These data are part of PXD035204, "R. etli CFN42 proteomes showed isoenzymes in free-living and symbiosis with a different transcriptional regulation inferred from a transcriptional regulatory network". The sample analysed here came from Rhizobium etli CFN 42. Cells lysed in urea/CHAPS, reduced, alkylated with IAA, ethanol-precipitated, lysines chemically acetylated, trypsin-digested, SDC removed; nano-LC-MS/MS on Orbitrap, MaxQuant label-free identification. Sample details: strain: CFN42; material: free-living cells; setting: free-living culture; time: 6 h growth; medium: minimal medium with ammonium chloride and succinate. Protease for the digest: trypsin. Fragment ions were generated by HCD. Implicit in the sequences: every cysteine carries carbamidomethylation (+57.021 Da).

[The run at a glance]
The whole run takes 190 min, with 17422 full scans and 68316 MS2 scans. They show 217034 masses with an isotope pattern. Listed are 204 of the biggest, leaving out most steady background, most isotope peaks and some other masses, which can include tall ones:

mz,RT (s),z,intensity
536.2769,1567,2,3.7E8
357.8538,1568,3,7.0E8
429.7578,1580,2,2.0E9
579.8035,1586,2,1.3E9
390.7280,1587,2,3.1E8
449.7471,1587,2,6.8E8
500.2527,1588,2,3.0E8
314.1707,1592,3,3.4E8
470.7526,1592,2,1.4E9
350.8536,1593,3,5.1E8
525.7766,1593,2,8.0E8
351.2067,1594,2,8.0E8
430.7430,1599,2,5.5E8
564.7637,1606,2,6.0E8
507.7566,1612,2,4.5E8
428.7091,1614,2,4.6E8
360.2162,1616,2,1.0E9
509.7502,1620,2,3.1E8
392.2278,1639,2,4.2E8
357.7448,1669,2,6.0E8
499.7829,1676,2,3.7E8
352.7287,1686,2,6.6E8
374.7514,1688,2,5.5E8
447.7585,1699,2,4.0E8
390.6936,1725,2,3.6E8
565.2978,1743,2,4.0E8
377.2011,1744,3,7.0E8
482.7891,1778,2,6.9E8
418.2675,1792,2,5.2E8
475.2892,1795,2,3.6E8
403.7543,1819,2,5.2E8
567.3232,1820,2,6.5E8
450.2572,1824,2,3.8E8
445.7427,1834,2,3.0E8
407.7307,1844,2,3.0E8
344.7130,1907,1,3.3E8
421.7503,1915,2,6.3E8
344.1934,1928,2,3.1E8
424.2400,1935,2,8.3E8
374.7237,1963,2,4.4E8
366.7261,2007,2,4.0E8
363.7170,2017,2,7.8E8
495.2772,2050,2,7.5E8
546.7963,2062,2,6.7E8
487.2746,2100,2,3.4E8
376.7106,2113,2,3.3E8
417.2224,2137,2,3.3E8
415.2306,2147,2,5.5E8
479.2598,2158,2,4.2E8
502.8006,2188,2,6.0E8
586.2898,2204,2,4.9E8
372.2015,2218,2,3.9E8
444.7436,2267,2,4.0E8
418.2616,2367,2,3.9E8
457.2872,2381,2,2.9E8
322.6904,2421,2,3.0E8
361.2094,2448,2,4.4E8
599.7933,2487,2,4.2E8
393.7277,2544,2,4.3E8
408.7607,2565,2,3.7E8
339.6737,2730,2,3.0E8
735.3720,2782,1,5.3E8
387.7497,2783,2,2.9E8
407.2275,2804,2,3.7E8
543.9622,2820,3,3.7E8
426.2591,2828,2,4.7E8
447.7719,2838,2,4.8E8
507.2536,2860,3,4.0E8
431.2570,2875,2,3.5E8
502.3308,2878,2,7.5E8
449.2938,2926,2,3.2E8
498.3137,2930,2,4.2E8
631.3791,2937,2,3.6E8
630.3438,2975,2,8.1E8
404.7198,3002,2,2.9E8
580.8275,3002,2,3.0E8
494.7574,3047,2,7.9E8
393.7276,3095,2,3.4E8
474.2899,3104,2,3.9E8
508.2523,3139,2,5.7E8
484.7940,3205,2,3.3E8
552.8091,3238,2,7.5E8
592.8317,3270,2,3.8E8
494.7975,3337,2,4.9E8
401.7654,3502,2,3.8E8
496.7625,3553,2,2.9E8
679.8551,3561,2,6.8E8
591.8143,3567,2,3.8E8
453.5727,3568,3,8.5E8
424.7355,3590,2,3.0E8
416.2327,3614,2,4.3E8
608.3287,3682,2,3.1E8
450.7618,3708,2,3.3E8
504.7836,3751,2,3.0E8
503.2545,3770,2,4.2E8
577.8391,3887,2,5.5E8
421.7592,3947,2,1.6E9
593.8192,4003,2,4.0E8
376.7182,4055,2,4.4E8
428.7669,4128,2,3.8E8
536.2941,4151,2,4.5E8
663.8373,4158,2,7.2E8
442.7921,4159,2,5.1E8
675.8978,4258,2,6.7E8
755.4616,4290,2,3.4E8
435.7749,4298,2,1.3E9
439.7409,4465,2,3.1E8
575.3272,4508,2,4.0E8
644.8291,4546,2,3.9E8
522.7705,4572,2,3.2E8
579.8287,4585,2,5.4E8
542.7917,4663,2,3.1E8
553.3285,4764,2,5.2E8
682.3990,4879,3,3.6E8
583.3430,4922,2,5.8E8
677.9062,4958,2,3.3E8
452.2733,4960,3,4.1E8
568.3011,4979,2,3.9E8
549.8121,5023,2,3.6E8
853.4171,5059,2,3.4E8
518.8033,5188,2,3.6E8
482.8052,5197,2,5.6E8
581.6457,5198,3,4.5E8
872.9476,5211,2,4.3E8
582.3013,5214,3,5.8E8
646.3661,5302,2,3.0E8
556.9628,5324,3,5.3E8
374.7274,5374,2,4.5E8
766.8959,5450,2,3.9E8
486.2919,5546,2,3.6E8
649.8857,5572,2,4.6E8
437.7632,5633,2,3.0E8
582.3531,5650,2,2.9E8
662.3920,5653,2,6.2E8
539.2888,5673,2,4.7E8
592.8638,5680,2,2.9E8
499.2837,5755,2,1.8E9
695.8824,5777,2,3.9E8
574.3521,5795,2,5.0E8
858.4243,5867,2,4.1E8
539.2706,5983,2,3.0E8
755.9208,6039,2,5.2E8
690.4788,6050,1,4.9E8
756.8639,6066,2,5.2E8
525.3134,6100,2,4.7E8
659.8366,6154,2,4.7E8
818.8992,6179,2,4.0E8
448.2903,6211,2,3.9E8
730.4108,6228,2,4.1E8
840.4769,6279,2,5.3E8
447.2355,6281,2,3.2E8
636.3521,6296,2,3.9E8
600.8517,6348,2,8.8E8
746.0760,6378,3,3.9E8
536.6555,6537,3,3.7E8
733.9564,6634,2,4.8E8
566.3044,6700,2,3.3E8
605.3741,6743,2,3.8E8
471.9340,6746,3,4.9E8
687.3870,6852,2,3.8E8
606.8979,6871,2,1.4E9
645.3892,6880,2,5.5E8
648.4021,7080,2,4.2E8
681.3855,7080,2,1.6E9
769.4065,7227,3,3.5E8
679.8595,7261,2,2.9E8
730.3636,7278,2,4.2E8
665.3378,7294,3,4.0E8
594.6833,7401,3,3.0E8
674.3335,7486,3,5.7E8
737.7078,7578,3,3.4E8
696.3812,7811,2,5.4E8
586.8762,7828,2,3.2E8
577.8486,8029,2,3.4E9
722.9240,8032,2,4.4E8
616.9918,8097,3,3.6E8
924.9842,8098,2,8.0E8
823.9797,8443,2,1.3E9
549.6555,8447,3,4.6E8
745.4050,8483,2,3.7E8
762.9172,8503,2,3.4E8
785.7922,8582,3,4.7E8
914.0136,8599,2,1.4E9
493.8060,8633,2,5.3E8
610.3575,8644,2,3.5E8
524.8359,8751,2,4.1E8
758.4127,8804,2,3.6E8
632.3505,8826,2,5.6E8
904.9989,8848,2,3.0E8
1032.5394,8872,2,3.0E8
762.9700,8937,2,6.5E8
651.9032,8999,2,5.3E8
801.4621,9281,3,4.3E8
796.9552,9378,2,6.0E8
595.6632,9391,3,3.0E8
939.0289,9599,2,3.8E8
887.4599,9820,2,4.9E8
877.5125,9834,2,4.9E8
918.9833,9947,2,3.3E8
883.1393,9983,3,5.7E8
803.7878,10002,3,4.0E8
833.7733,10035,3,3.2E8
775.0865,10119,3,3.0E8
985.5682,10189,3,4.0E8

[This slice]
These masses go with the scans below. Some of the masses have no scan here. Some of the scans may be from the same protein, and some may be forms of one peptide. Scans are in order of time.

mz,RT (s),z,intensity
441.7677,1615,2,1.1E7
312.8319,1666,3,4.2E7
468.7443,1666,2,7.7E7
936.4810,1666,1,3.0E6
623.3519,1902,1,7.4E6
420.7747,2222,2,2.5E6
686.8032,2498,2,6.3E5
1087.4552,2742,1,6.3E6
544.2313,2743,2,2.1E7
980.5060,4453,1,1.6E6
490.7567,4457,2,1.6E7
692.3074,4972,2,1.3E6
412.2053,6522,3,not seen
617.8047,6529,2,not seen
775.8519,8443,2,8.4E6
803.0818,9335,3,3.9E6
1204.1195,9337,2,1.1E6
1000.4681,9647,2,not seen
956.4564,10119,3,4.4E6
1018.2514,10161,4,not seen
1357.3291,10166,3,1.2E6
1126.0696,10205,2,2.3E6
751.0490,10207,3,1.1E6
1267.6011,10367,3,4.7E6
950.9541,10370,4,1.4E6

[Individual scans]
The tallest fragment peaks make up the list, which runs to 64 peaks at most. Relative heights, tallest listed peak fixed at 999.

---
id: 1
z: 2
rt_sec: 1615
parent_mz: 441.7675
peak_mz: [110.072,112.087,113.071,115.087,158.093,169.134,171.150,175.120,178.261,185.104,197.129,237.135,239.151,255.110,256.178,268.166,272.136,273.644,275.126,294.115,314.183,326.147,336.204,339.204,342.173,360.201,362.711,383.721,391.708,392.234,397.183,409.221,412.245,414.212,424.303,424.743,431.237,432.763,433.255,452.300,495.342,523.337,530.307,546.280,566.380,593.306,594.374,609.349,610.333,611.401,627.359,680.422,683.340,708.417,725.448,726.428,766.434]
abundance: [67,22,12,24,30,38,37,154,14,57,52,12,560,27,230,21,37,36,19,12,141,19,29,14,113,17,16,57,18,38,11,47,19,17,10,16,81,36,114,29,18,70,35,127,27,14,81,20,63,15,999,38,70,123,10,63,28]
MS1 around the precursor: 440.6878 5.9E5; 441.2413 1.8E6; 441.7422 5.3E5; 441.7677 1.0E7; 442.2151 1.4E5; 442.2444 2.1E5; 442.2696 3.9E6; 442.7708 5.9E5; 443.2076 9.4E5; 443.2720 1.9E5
Peak labels:
- y1 +R, 175.120
- y3 +AN, 360.201
- y4 +A, 431.237
- y5 +V, 530.307
- y6 +P, 627.359
- y6(2+), 314.183
- y7(2+) +R, 392.234
- b2 +VR, 256.178
- b4 +PV, 452.300
- b5 +A, 523.337
- b6 +A, 594.374
- b7 +N, 708.417
- y1-NH3, 158.093
- y2-NH3, 272.136
- y4-NH3, 414.212
- y6-NH3, 610.333
- y7-NH3, 766.434
- y7-NH3(2+), 383.721
- b2-NH3, 239.151
- b3-NH3, 336.204
- a4, 424.303
- a5, 495.342
- a6, 566.380
- a7, 680.422
- p-H2O(2+), 432.763
- p-NH3(2+), 433.255
- internal PV-CO, 169.134
- internal PV, 197.129
- internal PVA, 268.166
- internal PVAA, 339.204
- immonium R-NH3, 112.087
Likeliest peptide: VRPVAANR
Match confidence: confident, 99%
Not ruled out: -
From: Outer membrane protein, OmpA family (RHE_CH02417, Q2K7J1)

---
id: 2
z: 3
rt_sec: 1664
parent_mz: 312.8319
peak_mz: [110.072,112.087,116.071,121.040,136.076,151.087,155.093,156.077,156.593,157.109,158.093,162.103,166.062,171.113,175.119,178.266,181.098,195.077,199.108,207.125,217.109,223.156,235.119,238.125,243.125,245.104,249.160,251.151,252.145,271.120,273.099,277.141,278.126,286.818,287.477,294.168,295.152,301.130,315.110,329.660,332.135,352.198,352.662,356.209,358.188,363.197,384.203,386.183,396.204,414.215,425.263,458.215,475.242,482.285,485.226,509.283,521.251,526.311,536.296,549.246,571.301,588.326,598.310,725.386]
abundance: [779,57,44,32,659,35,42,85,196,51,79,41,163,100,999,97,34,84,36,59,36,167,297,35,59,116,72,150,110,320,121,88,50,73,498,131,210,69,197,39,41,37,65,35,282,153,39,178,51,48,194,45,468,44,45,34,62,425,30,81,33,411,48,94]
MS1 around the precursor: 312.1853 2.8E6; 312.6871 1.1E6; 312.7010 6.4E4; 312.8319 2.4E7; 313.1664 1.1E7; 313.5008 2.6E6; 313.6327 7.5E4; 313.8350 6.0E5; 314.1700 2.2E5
Peak labels:
- y1 +R, 175.119
- y2(2+) +H, 156.593
- y3 +Y, 475.242
- y3(2+), 238.125
- y4 +L, 588.326
- y5 +H, 725.386
- y5(2+), 363.197
- y1-H2O, 157.109
- y1-NH3, 158.093
- y2-H2O, 294.168
- y2-NH3, 295.152
- y3-NH3, 458.215
- y4-NH3, 571.301
- b2-NH3, 195.077
- b3-NH3, 332.135
- internal PH-CO, 207.125
- internal HL-CO, 223.156
- internal PH, 235.119
- internal HL, 251.151
- internal YH, 301.130
- internal HLY, 414.215
- immonium H, 110.072
- immonium R-NH3, 112.087
- immonium Y, 136.076
Likeliest peptide: NPHLYHR
Match confidence: confident, 99%
Not ruled out: -
From: Integration host factor subunit beta (ihfB, Q2KD65)

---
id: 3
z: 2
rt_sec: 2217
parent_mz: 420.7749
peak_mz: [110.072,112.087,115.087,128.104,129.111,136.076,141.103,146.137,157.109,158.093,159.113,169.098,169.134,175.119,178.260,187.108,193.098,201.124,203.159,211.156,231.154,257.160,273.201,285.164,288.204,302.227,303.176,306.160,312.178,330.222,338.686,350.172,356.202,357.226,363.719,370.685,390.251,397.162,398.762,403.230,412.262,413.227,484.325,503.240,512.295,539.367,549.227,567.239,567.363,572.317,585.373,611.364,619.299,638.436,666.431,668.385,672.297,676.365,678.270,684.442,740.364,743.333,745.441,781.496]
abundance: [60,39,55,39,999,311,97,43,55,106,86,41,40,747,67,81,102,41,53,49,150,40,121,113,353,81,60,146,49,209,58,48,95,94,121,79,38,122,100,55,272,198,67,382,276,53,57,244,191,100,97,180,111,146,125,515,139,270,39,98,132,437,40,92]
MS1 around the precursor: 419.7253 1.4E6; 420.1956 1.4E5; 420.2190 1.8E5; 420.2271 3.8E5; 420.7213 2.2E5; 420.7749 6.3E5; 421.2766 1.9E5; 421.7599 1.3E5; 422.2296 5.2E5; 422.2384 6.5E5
Peak labels:
- y1 +R, 175.119
- y4 +PLV, 484.325
- y5 +T, 585.373
- y6 +V, 684.442
- b3 +RVT, 357.226
- b5 +PL, 567.363
- b6 +V, 666.431
- y1-H2O, 157.109
- y1-NH3, 158.093
- y2-NH3, 257.160
- a5, 539.367
- a6, 638.436
- p-NH3(2+), 412.262
- immonium R-NH3, 112.087
Likeliest peptide: RVTPLVR
Match confidence: confident, 98%
Not ruled out: -
From: Outer membrane protein, OmpA family (RHE_CH02417, Q2K7J1)

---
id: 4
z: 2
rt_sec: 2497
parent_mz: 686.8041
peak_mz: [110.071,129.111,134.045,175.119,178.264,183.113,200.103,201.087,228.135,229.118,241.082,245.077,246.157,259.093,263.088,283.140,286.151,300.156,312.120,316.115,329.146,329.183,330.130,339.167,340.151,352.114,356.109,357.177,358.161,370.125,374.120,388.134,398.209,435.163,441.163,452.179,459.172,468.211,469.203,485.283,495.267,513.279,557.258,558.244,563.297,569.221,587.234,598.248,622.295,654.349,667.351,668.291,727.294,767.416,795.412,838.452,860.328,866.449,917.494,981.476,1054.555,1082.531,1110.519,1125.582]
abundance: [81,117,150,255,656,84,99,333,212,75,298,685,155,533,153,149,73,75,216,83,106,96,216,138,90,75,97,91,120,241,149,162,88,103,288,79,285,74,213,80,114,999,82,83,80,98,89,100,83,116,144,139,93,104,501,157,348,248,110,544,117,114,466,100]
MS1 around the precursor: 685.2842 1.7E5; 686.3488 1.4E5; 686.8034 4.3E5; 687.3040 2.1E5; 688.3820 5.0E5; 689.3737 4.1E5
Peak labels:
- y1 +D, 134.045
- y2 +E, 263.088
- y8, 860.328
- b2 +ER, 286.151
- b4 +LN, 513.279
- b6 +PG, 667.351
- b7 +Q, 795.412
- b7(2+), 398.209
- b8 +A, 866.449
- b9 +D, 981.476
- b10 +E, 1110.519
- y2-H2O, 245.077
- y3-H2O, 374.120
- b4-H2O, 495.267
- a4, 485.283
- a7, 767.416
- a8, 838.452
- a10, 1082.531
- internal PGQ, 283.140
- internal ADE, 316.115
- internal PGQAD, 469.203
- internal PGQADE, 598.248
Likeliest peptide: ERLNPGQADEED
Match confidence: confident, 99%
Not ruled out: -
From: Integration host factor subunit beta (ihfB, Q2KD65)

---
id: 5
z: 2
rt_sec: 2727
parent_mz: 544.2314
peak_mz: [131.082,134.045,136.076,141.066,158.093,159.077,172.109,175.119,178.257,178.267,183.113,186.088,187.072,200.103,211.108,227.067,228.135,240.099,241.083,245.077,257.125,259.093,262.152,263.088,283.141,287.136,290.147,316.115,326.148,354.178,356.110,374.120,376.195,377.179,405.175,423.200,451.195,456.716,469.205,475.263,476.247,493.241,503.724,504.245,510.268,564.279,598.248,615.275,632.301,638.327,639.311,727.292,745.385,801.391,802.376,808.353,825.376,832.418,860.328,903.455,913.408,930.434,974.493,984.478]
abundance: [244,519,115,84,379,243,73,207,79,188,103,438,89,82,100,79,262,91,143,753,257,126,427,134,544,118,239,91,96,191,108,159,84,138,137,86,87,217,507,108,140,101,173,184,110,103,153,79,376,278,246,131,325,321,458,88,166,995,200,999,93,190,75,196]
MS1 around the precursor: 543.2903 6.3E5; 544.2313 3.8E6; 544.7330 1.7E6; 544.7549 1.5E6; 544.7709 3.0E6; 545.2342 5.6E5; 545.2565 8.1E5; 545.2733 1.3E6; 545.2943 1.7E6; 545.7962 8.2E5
Compared with scan 4, this peptide measures about 285.15 Da lighter. Shared peaks include scan 4's y1, y2 and y8. Shifted by that mass: scan 4's b4 to 228.135 (b2 here), b7 to 510.268 (b5 here), b10 to 825.376 (b8 here).
Peak labels:
- y1 +D, 134.045
- y2 +E, 263.088
- y8, 860.328
- b2 +LN, 228.135
- b5 +PGQ, 510.268
- b8 +ADE, 825.376
- y2-H2O, 245.077
- y3-H2O, 374.120
- b2-NH3, 211.108
- b5-NH3, 493.241
- b6-NH3, 564.279
- b8-NH3, 808.353
Likeliest peptide: LNPGQADEED
Match confidence: fairly confident, 90%
Not ruled out: -
From: Integration host factor subunit beta (ihfB, Q2KD65)
Likely co-fragmented peptide: NAASLQVDDR [z=2] - y1 175.119, b2 186.088, b3 257.125, y2 290.147, y3 405.175, y4 504.245, y5 632.301, y6 745.385, y7 832.418, y8 903.455, y9 974.493

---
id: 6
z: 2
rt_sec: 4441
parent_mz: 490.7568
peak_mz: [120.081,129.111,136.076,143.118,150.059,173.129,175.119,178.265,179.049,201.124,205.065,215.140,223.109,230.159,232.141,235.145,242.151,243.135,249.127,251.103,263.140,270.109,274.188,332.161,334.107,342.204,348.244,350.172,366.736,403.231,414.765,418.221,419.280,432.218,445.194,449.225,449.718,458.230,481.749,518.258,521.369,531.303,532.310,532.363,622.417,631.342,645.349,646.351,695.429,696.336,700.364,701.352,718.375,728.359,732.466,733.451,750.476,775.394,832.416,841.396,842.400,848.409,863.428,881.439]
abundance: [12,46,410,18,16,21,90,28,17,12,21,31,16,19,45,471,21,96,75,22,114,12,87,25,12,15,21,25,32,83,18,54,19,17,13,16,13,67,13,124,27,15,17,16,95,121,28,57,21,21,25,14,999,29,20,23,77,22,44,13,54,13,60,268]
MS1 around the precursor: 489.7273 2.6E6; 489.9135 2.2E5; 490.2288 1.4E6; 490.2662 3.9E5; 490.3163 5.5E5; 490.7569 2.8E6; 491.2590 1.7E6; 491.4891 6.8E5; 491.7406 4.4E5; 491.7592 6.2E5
Peak labels:
- y1 +R, 175.119
- y2 +V, 274.188
- y3 +E, 403.231
- y4 +D, 518.258
- y5 +L, 631.342
- y6 +S, 718.375
- y7 +Y, 881.439
- b2 +VY, 263.140
- b3 +S, 350.172
- y6-H2O, 700.364
- y6-NH3, 701.352
- y7-H2O, 863.428
- y7-H2O(2+), 432.218
- b3-H2O, 332.161
- a2, 235.145
- p-H2O(2+), 481.749
- internal SL-CO, 173.129
- internal SL, 201.124
- internal YS-CO, 223.109
- internal YS, 251.103
- internal SLDE, 445.194
- immonium Y, 136.076
Likeliest peptide: VYSLDEVR
Match confidence: confident, 99%
Not ruled out: -
From: Outer membrane protein, OmpA family (RHE_CH02417, Q2K7J1)

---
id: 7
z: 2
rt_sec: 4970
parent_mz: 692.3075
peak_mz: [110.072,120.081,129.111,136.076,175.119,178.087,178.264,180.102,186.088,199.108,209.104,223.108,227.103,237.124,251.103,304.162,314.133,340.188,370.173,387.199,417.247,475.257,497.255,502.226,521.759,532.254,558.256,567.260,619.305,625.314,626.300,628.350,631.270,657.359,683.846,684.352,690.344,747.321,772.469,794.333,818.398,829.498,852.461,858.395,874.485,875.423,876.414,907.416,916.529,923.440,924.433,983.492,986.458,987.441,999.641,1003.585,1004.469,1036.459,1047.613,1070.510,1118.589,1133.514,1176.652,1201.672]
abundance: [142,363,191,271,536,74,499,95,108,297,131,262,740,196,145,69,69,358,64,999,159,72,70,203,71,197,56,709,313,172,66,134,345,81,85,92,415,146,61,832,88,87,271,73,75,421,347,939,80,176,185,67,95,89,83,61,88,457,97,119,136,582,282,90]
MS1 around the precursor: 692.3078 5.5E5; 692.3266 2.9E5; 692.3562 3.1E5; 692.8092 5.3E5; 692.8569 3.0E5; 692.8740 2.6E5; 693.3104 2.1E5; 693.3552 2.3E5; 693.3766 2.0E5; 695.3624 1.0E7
Peak labels:
- y1 +R, 175.119
- y3 +PD, 387.199
- y4 +D, 502.226
- y5 +E, 631.270
- y6 +Y, 794.333
- y7 +L, 907.416
- y8 +E, 1036.459
- y9 +P, 1133.514
- y9(2+), 567.260
- b2 +YS, 251.103
- y3-NH3, 370.173
- y9-H2O(2+), 558.256
- a2, 223.108
- internal PE-CO, 199.108
- internal PE, 227.103
- internal SPE, 314.133
- internal PEL, 340.188
- internal PELYED, 747.321
- immonium Y, 136.076
Likeliest peptide: YSPELYEDPDR
Match confidence: confident, 99%
Not ruled out: -
From: Outer membrane protein, OmpA family (RHE_CH02417, Q2K7J1)

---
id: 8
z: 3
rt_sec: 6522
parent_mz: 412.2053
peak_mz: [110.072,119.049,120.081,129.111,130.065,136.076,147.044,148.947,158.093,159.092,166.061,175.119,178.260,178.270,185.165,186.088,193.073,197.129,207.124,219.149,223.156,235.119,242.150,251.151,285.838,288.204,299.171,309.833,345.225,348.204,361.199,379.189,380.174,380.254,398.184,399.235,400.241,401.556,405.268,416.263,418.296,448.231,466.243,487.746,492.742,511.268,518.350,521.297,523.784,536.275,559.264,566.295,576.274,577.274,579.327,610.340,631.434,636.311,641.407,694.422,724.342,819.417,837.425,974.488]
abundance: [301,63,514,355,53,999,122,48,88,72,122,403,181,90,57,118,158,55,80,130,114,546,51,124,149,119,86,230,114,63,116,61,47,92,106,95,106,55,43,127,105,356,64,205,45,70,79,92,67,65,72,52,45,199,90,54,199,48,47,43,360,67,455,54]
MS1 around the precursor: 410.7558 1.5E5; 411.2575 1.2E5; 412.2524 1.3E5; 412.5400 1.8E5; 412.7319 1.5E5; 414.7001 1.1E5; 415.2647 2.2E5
Peak labels:
- y1 +R, 175.119
- y2 +W, 361.199
- y3 +S, 448.231
- y4 +E, 577.274
- y5 +F, 724.342
- y6 +L, 837.425
- y7 +H, 974.488
- y7(2+), 487.746
- y8(2+) +P, 536.275
- b3 +YPH, 398.184
- b4 +L, 511.268
- y1-NH3, 158.093
- y4-H2O, 559.264
- y6-H2O, 819.417
- b3-H2O, 380.174
- internal PH-CO, 207.124
- internal HL-CO, 223.156
- internal PH, 235.119
- internal HL, 251.151
- internal PHL, 348.204
- immonium H, 110.072
- immonium F, 120.081
- immonium Y, 136.076
- immonium W, 159.092
Likeliest peptide: YPHLFESWR
Match confidence: confident, 99%
Not ruled out: -
From: Probable transcriptional regulator protein, TetR family (RHE_PE00014, Q2K009)

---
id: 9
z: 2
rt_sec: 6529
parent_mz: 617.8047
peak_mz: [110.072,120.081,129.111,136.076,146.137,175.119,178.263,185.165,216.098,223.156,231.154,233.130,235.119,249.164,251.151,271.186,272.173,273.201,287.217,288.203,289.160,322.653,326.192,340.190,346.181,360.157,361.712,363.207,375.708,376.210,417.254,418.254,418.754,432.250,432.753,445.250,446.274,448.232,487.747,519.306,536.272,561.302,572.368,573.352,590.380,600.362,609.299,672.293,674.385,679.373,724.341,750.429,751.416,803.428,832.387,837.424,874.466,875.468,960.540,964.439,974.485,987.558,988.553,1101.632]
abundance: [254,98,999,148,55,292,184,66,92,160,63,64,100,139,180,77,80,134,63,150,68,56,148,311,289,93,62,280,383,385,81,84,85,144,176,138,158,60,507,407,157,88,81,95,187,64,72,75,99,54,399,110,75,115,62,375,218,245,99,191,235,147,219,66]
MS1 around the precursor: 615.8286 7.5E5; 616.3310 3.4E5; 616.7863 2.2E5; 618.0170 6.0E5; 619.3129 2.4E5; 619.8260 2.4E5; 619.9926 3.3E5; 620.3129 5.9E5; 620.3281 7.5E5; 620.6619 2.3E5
Same neutral mass as scan 8, in a different charge state and at about the same time. Shared peaks include that scan's y1, y3, y5, y6, y7, y7(2+) and y8(2+).
Peak labels:
- y1 +R, 175.119
- y3 +SW, 448.232
- y5 +FE, 724.341
- y6 +L, 837.424
- y7 +H, 974.485
- y7(2+), 487.747
- y8(2+) +P, 536.272
- a2, 233.130
- immonium H, 110.072
- immonium F, 120.081
- immonium Y, 136.076
Likeliest peptide: YPHLFESWR
Match confidence: confident, 99%
Not ruled out: -
From: Probable transcriptional regulator protein, TetR family (RHE_PE00014, Q2K009)

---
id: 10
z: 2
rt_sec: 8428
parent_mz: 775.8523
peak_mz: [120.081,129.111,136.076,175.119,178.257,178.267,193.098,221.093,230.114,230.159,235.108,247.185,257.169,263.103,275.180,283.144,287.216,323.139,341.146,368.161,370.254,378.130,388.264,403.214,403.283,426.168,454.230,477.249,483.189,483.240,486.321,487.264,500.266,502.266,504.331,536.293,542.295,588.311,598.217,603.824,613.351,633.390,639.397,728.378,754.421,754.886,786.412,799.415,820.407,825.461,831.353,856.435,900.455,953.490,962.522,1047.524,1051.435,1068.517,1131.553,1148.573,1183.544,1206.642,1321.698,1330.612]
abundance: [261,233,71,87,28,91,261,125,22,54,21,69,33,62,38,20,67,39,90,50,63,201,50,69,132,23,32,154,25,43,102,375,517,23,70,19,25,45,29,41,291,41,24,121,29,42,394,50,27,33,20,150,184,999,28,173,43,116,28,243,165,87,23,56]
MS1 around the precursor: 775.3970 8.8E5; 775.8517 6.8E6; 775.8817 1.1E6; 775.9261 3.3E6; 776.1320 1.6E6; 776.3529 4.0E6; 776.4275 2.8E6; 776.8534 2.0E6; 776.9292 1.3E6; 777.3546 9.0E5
Peak labels:
- y1 +R, 175.119
- y3 +PM, 403.214
- y4 +P, 500.266
- y5 +L, 613.351
- y6 +D, 728.378
- y7 +A, 799.415
- y8 +G, 856.435
- y9 +P, 953.490
- y9(2+), 477.249
- y10 +D, 1068.517
- y11 +D, 1183.544
- y12 +F, 1330.612
- b2 +GY, 221.093
- b3 +F, 368.161
- b4 +D, 483.189
- b5 +D, 598.217
- b10, 1051.435
- y4-NH3, 483.240
- a2, 193.098
- internal FD-CO, 235.108
- internal FD, 263.103
- internal DPGA, 341.146
- internal FDD, 378.130
- internal YFD, 426.168
- internal PGADL, 454.230
- immonium F, 120.081
- immonium Y, 136.076
Likeliest peptide: GYFDDPGADLPPMR
Match confidence: confident, 99%
Not ruled out: -
From: Outer membrane protein, OmpA family (RHE_CH02417, Q2K7J1)

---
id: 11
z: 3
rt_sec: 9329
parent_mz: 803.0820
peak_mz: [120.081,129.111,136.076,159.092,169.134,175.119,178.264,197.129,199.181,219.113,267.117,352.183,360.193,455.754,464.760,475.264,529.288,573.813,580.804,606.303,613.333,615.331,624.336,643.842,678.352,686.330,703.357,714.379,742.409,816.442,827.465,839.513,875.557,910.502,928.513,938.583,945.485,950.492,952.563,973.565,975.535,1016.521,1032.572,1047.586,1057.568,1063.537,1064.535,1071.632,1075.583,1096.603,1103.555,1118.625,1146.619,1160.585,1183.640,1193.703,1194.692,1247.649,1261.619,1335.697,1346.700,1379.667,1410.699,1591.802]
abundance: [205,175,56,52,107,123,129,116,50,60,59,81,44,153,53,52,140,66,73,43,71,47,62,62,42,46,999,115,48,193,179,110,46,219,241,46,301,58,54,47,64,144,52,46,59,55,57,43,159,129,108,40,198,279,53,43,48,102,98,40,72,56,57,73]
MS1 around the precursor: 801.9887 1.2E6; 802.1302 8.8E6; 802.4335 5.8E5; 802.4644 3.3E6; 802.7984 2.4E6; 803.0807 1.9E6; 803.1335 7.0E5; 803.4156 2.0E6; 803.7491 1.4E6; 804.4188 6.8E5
Peak labels:
- y1 +R, 175.119
- y4 +TQA, 475.264
- y5 +M, 606.303
- y6 +P, 703.357
- y6(2+), 352.183
- y7 +I, 816.442
- y8 +E, 945.485
- y9 +A, 1016.521
- y10 +S, 1103.555
- y11 +G, 1160.585
- y12 +T, 1261.619
- b5, 613.333
- b6 +T, 714.379
- b7 +I, 827.465
- b8 +T, 928.513
- b8(2+), 464.760
- b9 +F, 1075.583
- b10 +A, 1146.619
- b10(2+), 573.813
- b11(2+) +T, 624.336
- b15, 1591.802
- y6-NH3, 686.330
- b8-H2O, 910.502
- b8-H2O(2+), 455.754
- b9-H2O, 1057.568
- b9-H2O(2+), 529.288
- b11-H2O(2+), 615.331
- b12-H2O(2+), 643.842
- a9, 1047.586
- a10, 1118.625
- internal FA, 219.113
- immonium F, 120.081
Likeliest peptide: RIDLDTITFATGSAEIPMTQAR
Match confidence: confident, 99%
Not ruled out: -
From: Outer membrane protein, OmpA family (RHE_CH02417, Q2K7J1)

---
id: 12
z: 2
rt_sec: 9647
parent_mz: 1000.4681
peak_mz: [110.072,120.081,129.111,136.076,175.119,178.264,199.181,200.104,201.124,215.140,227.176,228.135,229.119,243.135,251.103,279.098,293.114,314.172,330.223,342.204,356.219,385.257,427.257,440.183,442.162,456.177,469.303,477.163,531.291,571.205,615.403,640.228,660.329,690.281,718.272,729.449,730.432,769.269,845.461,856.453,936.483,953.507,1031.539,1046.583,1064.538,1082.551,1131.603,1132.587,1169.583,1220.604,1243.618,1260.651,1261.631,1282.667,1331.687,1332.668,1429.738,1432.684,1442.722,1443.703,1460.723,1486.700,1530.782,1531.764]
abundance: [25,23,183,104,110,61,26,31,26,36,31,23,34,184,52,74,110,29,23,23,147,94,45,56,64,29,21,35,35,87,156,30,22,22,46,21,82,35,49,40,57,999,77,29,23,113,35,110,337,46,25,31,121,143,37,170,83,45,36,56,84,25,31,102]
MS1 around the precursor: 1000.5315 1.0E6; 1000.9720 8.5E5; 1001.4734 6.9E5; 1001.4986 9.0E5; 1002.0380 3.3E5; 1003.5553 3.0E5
Peak labels:
- y1 +R, 175.119
- y4 +QVE, 531.291
- y5 +E, 660.329
- y7 +PV, 856.453
- y8 +P, 953.507
- y9 +E, 1082.551
- y10 +S, 1169.583
- y11 +L, 1282.667
- y12 +F, 1429.738
- b2 +DY, 279.098
- b3 +Y, 442.162
- b4 +E, 571.205
- b5 +F, 718.272
- y8-NH3, 936.483
- y9-H2O, 1064.538
- a2, 251.103
- a5, 690.281
- internal LS, 201.124
- internal QV, 228.135
- internal VE, 229.119
- internal YE, 293.114
- internal YEF, 440.183
- internal YYE, 456.177
- immonium F, 120.081
- immonium Y, 136.076
Likeliest peptide: DYYEFLSEPPVEQVER
Match confidence: confident, 99%
Not ruled out: -
From: Outer membrane protein, OmpA family (RHE_CH02417, Q2K7J1)

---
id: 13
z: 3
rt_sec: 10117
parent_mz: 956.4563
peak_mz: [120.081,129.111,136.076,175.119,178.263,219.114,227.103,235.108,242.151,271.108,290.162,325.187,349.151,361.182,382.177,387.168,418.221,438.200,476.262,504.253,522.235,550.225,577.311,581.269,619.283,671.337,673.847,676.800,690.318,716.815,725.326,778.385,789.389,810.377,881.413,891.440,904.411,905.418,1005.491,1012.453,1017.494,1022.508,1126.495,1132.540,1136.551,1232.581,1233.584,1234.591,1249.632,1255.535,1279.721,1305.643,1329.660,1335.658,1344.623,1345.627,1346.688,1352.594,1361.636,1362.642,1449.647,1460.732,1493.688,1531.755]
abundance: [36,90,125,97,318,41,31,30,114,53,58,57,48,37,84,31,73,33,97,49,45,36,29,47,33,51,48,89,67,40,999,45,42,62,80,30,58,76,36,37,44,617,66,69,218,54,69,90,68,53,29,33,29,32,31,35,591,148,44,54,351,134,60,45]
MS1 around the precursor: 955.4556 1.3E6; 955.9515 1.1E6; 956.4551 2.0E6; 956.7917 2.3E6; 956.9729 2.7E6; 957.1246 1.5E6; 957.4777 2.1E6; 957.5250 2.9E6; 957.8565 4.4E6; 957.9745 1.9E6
Peak labels:
- y1 +R, 175.119
- y3 +GE, 361.182
- y5 +GY, 581.269
- y7 +TQ, 810.377
- y8 +A, 881.413
- y9 +M, 1012.453
- y10 +N, 1126.495
- y11 +E, 1255.535
- y12 +P, 1352.594
- y12(2+), 676.800
- y13 +P, 1449.647
- y13(2+), 725.326
- b7, 671.337
- b13, 1305.643
- y13-NH3(2+), 716.815
- y23-NH3(2+), 1232.581
- internal QGY, 349.151
- internal PPEN, 438.200
- immonium Y, 136.076
Likeliest peptide: AESVANVLSDVYGIPPENMATQGYGER
Match confidence: fairly confident, 90%
Not ruled out: -
From: Outer membrane protein, OmpA family (RHE_CH02417, Q2K7J1)

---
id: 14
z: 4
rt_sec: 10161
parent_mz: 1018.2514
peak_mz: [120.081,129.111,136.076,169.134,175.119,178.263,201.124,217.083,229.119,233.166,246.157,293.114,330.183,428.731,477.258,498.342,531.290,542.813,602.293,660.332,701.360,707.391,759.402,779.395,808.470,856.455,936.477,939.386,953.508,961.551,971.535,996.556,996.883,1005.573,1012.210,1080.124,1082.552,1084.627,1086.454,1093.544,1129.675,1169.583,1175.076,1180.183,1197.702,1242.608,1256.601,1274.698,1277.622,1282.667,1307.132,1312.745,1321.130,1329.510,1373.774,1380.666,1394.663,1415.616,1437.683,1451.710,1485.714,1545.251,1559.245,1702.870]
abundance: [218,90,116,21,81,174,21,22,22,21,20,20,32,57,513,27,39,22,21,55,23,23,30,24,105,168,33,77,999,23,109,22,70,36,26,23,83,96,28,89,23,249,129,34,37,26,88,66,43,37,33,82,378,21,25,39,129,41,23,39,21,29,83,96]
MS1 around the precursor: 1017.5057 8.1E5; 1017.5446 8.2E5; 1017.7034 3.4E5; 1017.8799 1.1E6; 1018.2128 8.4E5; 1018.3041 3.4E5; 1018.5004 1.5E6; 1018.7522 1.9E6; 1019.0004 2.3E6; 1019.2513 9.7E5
Compared with scan 12, the neutral mass is about 2070.05 Da heavier. The peaks in common include scan 12's y1, y4, y5, y7, y8, y9, y10 and y11.
Peak labels:
- y1 +R, 175.119
- y4 +QVE, 531.290
- y5 +E, 660.332
- y6 +V, 759.402
- y7 +P, 856.455
- y7(2+), 428.731
- y8 +P, 953.508
- y8(2+), 477.258
- y9 +E, 1082.552
- y10 +S, 1169.583
- y11 +L, 1282.667
- b7, 808.470
- b8 +Y, 971.535
- b9 +I, 1084.627
- b9(2+), 542.813
- b10 +I, 1197.702
- b12(2+) +DT, 707.391
- b15 +SSD, 1702.870
- b19(2+), 1093.544
- b20(2+) +Y, 1175.076
- b21(2+) +Y, 1256.601
- b22(2+) +E, 1321.130
- b23(2+) +F, 1394.663
- b26(2+) +LSE, 1559.245
- y8-NH3, 936.477
- b25-H2O(2+), 1485.714
- internal LS, 201.124
- internal DT, 217.083
- internal ID, 229.119
- internal YE, 293.114
- immonium F, 120.081
- immonium Y, 136.076
Likeliest peptide: LRVPLNDYIIDTSSDPDRDYYEFLSEPPVEQVER
Match confidence: confident, 99%
Not ruled out: -
From: Outer membrane protein, OmpA family (RHE_CH02417, Q2K7J1)

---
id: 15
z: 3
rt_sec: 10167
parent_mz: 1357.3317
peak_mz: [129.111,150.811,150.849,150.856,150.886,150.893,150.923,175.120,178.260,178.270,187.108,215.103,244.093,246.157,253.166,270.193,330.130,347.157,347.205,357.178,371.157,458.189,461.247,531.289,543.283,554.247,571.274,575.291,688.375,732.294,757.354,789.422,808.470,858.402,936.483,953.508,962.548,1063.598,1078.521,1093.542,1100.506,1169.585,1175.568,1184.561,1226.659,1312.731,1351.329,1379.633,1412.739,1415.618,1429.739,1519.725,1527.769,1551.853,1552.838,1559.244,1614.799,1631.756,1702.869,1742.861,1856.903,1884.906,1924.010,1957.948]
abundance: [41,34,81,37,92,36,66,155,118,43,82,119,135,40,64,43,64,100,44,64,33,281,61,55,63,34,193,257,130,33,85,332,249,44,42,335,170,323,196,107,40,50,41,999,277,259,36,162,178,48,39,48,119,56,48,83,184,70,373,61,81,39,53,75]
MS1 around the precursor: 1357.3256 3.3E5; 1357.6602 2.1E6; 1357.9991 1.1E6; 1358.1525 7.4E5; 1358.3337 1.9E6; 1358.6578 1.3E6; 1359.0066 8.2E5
The same neutral mass as scan 14, at another charge and at about the same time. The peaks in common include that scan's b7, b15, b19(2+), b26(2+), y1, y4, y8 and y10.
Peak labels:
- y1 +R, 175.120
- y4 +QVE, 531.289
- y8, 953.508
- y10 +SE, 1169.585
- y12 +FL, 1429.739
- y15 +YYE, 1884.906
- y17(2+) +RD, 1078.521
- y19(2+) +PD, 1184.561
- y23(2+), 1379.633
- y27(2+), 1631.756
- b2 +LR, 270.193
- b7, 808.470
- b11, 1312.731
- b15, 1702.869
- b19(2+), 1093.542
- b26(2+), 1559.244
- y8-NH3, 936.483
- b2-NH3, 253.166
- p-H2O(3+), 1351.329
- internal VEQ, 357.178
Likeliest peptide: LRVPLNDYIIDTSSDPDRDYYEFLSEPPVEQVER
Match confidence: fairly confident, 90%
Not ruled out: -
From: Outer membrane protein, OmpA family (RHE_CH02417, Q2K7J1)

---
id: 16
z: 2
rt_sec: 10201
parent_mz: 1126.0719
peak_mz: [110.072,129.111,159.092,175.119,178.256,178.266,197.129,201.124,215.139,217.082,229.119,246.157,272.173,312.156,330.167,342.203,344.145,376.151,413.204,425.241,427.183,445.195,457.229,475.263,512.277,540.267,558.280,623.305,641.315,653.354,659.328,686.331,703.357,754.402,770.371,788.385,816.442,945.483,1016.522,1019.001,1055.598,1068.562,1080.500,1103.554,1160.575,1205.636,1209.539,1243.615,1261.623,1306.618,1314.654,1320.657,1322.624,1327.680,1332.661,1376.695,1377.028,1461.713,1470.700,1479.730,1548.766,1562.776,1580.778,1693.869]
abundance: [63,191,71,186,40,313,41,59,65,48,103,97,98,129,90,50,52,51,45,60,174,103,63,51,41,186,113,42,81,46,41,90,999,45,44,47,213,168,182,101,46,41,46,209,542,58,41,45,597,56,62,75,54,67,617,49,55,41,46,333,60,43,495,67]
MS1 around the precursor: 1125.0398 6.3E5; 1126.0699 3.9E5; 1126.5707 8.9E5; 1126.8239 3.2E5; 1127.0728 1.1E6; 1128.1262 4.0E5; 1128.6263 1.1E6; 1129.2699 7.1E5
Relative to scan 11, this peptide measures about 156.09 Da lighter. Recurring here: scan 11's y4, y6, y7, y8, y9, y10, y11 and y12. Moved by the same mass: that scan's b5 to 457.229 (b4 here), b6 to 558.280 (b5 here).
Peak labels:
- y1 +R, 175.119
- y2 +A, 246.157
- y4 +TQ, 475.263
- y6 +PM, 703.357
- y7 +I, 816.442
- y8 +E, 945.483
- y9 +A, 1016.522
- y10 +S, 1103.554
- y11 +G, 1160.575
- y12 +T, 1261.623
- y13 +A, 1332.661
- y14 +F, 1479.730
- y15 +T, 1580.778
- y16 +I, 1693.869
- b2 +ID, 229.119
- b3 +L, 342.203
- b4 +D, 457.229
- b5 +T, 558.280
- y6-NH3, 686.331
- y12-H2O, 1243.615
- y13-H2O, 1314.654
- y14-H2O, 1461.713
- y15-H2O, 1562.776
- b5-H2O, 540.267
- b6-H2O, 653.354
- b7-H2O, 754.402
- a2, 201.124
- internal TI-H2O, 197.129
- internal TI, 215.139
- internal DT, 217.082
- internal LDT-H2O, 312.156
- internal LDT, 330.167
- internal DLD, 344.145
- internal DLDT, 445.195
Likeliest peptide: IDLDTITFATGSAEIPMTQAR
Match confidence: confident, 99%
Not ruled out: -
From: Outer membrane protein, OmpA family (RHE_CH02417, Q2K7J1)

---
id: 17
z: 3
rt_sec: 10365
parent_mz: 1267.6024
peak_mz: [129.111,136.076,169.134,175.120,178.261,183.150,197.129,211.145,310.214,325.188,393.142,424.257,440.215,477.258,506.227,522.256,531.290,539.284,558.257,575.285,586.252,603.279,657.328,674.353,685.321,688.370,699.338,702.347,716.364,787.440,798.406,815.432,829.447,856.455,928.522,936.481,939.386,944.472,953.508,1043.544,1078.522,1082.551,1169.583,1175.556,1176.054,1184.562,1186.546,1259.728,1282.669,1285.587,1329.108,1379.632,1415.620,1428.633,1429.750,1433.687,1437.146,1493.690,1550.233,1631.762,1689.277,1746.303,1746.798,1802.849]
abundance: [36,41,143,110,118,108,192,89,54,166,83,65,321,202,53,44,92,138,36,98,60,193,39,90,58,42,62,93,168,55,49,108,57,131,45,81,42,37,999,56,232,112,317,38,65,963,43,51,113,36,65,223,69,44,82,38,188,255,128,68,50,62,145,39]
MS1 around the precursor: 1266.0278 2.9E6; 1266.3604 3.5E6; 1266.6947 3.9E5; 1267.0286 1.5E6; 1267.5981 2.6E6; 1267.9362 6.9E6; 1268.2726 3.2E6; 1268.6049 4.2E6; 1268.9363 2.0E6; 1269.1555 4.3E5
Relative to scan 15, this peptide measures about 269.19 Da lighter. The peaks in common include that scan's y1, y4, y8, y10, y17(2+), y19(2+), y23(2+) and y27(2+). Shifted by that mass: that scan's b7 to 539.284 (b5 here), b11 to 1043.544 (b9 here), b15 to 1433.687 (b13 here).
Peak labels:
- y1 +R, 175.120
- y4 +QVE, 531.290
- y7 +PVE, 856.455
- y8 +P, 953.508
- y8(2+), 477.258
- y9 +E, 1082.551
- y10 +S, 1169.583
- y11 +L, 1282.669
- y17(2+), 1078.522
- y19(2+) +PD, 1184.562
- y21(2+) +SD, 1285.587
- y22(2+) +S, 1329.108
- y23(2+) +T, 1379.632
- y24(2+) +D, 1437.146
- y25(2+) +I, 1493.690
- y26(2+) +I, 1550.233
- y27(2+) +Y, 1631.762
- y28(2+) +D, 1689.277
- y29(2+) +N, 1746.303
- y30(2+) +L, 1802.849
- b2 +VP, 197.129
- b3 +L, 310.214
- b4 +N, 424.257
- b5 +D, 539.284
- b6 +Y, 702.347
- b7 +I, 815.432
- b8 +I, 928.522
- b9 +D, 1043.544
- b13, 1433.687
- b20(2+), 1186.546
- y8-NH3, 936.481
- y19-H2O(2+), 1175.556
- y19-NH3(2+), 1176.054
- y24-NH3(2+), 1428.633
- b5-NH3, 522.256
- b6-NH3, 685.321
- b7-NH3, 798.406
- a2, 169.134
- a6, 674.353
- a7, 787.440
- internal PL-CO, 183.150
- internal PL, 211.145
- internal PLN, 325.188
- internal NDY, 393.142
- internal PLND, 440.215
- internal LNDY, 506.227
- internal PLNDY, 603.279
- internal PLNDYI, 716.364
- immonium Y, 136.076
- y29(2+) iso1, 1746.798
Likeliest peptide: VPLNDYIIDTSSDPDRDYYEFLSEPPVEQVER
Match confidence: confident, 99%
Not ruled out: -
From: Outer membrane protein, OmpA family (RHE_CH02417, Q2K7J1)

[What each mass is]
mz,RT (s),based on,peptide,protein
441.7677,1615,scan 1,VRPVAANR,"Outer membrane protein, OmpA family (Q2K7J1)"
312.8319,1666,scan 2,NPHLYHR,ihfB
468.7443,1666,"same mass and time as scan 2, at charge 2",NPHLYHR,ihfB
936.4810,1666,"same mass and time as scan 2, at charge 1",NPHLYHR,ihfB
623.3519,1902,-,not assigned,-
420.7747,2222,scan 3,RVTPLVR,"Outer membrane protein, OmpA family (Q2K7J1)"
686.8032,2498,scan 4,ERLNPGQADEED,ihfB
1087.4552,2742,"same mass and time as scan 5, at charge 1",LNPGQADEED,ihfB
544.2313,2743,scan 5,LNPGQADEED,ihfB
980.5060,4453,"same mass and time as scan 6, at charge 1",VYSLDEVR,"Outer membrane protein, OmpA family (Q2K7J1)"
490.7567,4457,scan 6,VYSLDEVR,"Outer membrane protein, OmpA family (Q2K7J1)"
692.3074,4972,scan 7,YSPELYEDPDR,"Outer membrane protein, OmpA family (Q2K7J1)"
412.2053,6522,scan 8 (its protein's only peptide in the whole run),YPHLFESWR,"Probable transcriptional regulator protein, TetR family (Q2K009) (rests on one peptide)"
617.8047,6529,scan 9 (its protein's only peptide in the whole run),YPHLFESWR,"Probable transcriptional regulator protein, TetR family (Q2K009) (rests on one peptide)"
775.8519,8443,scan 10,GYFDDPGADLPPMR,"Outer membrane protein, OmpA family (Q2K7J1)"
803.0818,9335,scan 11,RIDLDTITFATGSAEIPMTQAR,"Outer membrane protein, OmpA family (Q2K7J1)"
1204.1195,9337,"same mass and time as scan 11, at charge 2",RIDLDTITFATGSAEIPMTQAR,"Outer membrane protein, OmpA family (Q2K7J1)"
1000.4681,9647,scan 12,DYYEFLSEPPVEQVER,"Outer membrane protein, OmpA family (Q2K7J1)"
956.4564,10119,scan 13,AESVANVLSDVYGIPPENMATQGYGER,"Outer membrane protein, OmpA family (Q2K7J1)"
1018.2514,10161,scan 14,LRVPLNDYIIDTSSDPDRDYYEFLSEPPVEQVER,"Outer membrane protein, OmpA family (Q2K7J1)"
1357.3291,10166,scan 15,LRVPLNDYIIDTSSDPDRDYYEFLSEPPVEQVER,"Outer membrane protein, OmpA family (Q2K7J1)"
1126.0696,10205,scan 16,IDLDTITFATGSAEIPMTQAR,"Outer membrane protein, OmpA family (Q2K7J1)"
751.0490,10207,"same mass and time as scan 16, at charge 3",IDLDTITFATGSAEIPMTQAR,"Outer membrane protein, OmpA family (Q2K7J1)"
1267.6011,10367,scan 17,VPLNDYIIDTSSDPDRDYYEFLSEPPVEQVER,"Outer membrane protein, OmpA family (Q2K7J1)"
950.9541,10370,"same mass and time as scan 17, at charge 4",VPLNDYIIDTSSDPDRDYYEFLSEPPVEQVER,"Outer membrane protein, OmpA family (Q2K7J1)"

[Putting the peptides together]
- Scans 1, 3, 6, 7, 10, 11, 12, 13, 14, 15, 16 and 17: 11 peptides of Outer membrane protein, OmpA family (RHE_CH02417, Q2K7J1). These scans cover residues 538-604, 615-636, 680-706 and 726-738 of its 738 residues.
- Scans 2, 4 and 5: 3 peptides of Integration host factor subunit beta (ihfB, Q2KD65). These scans cover residues 14-20 and 88-99 of its 99 residues.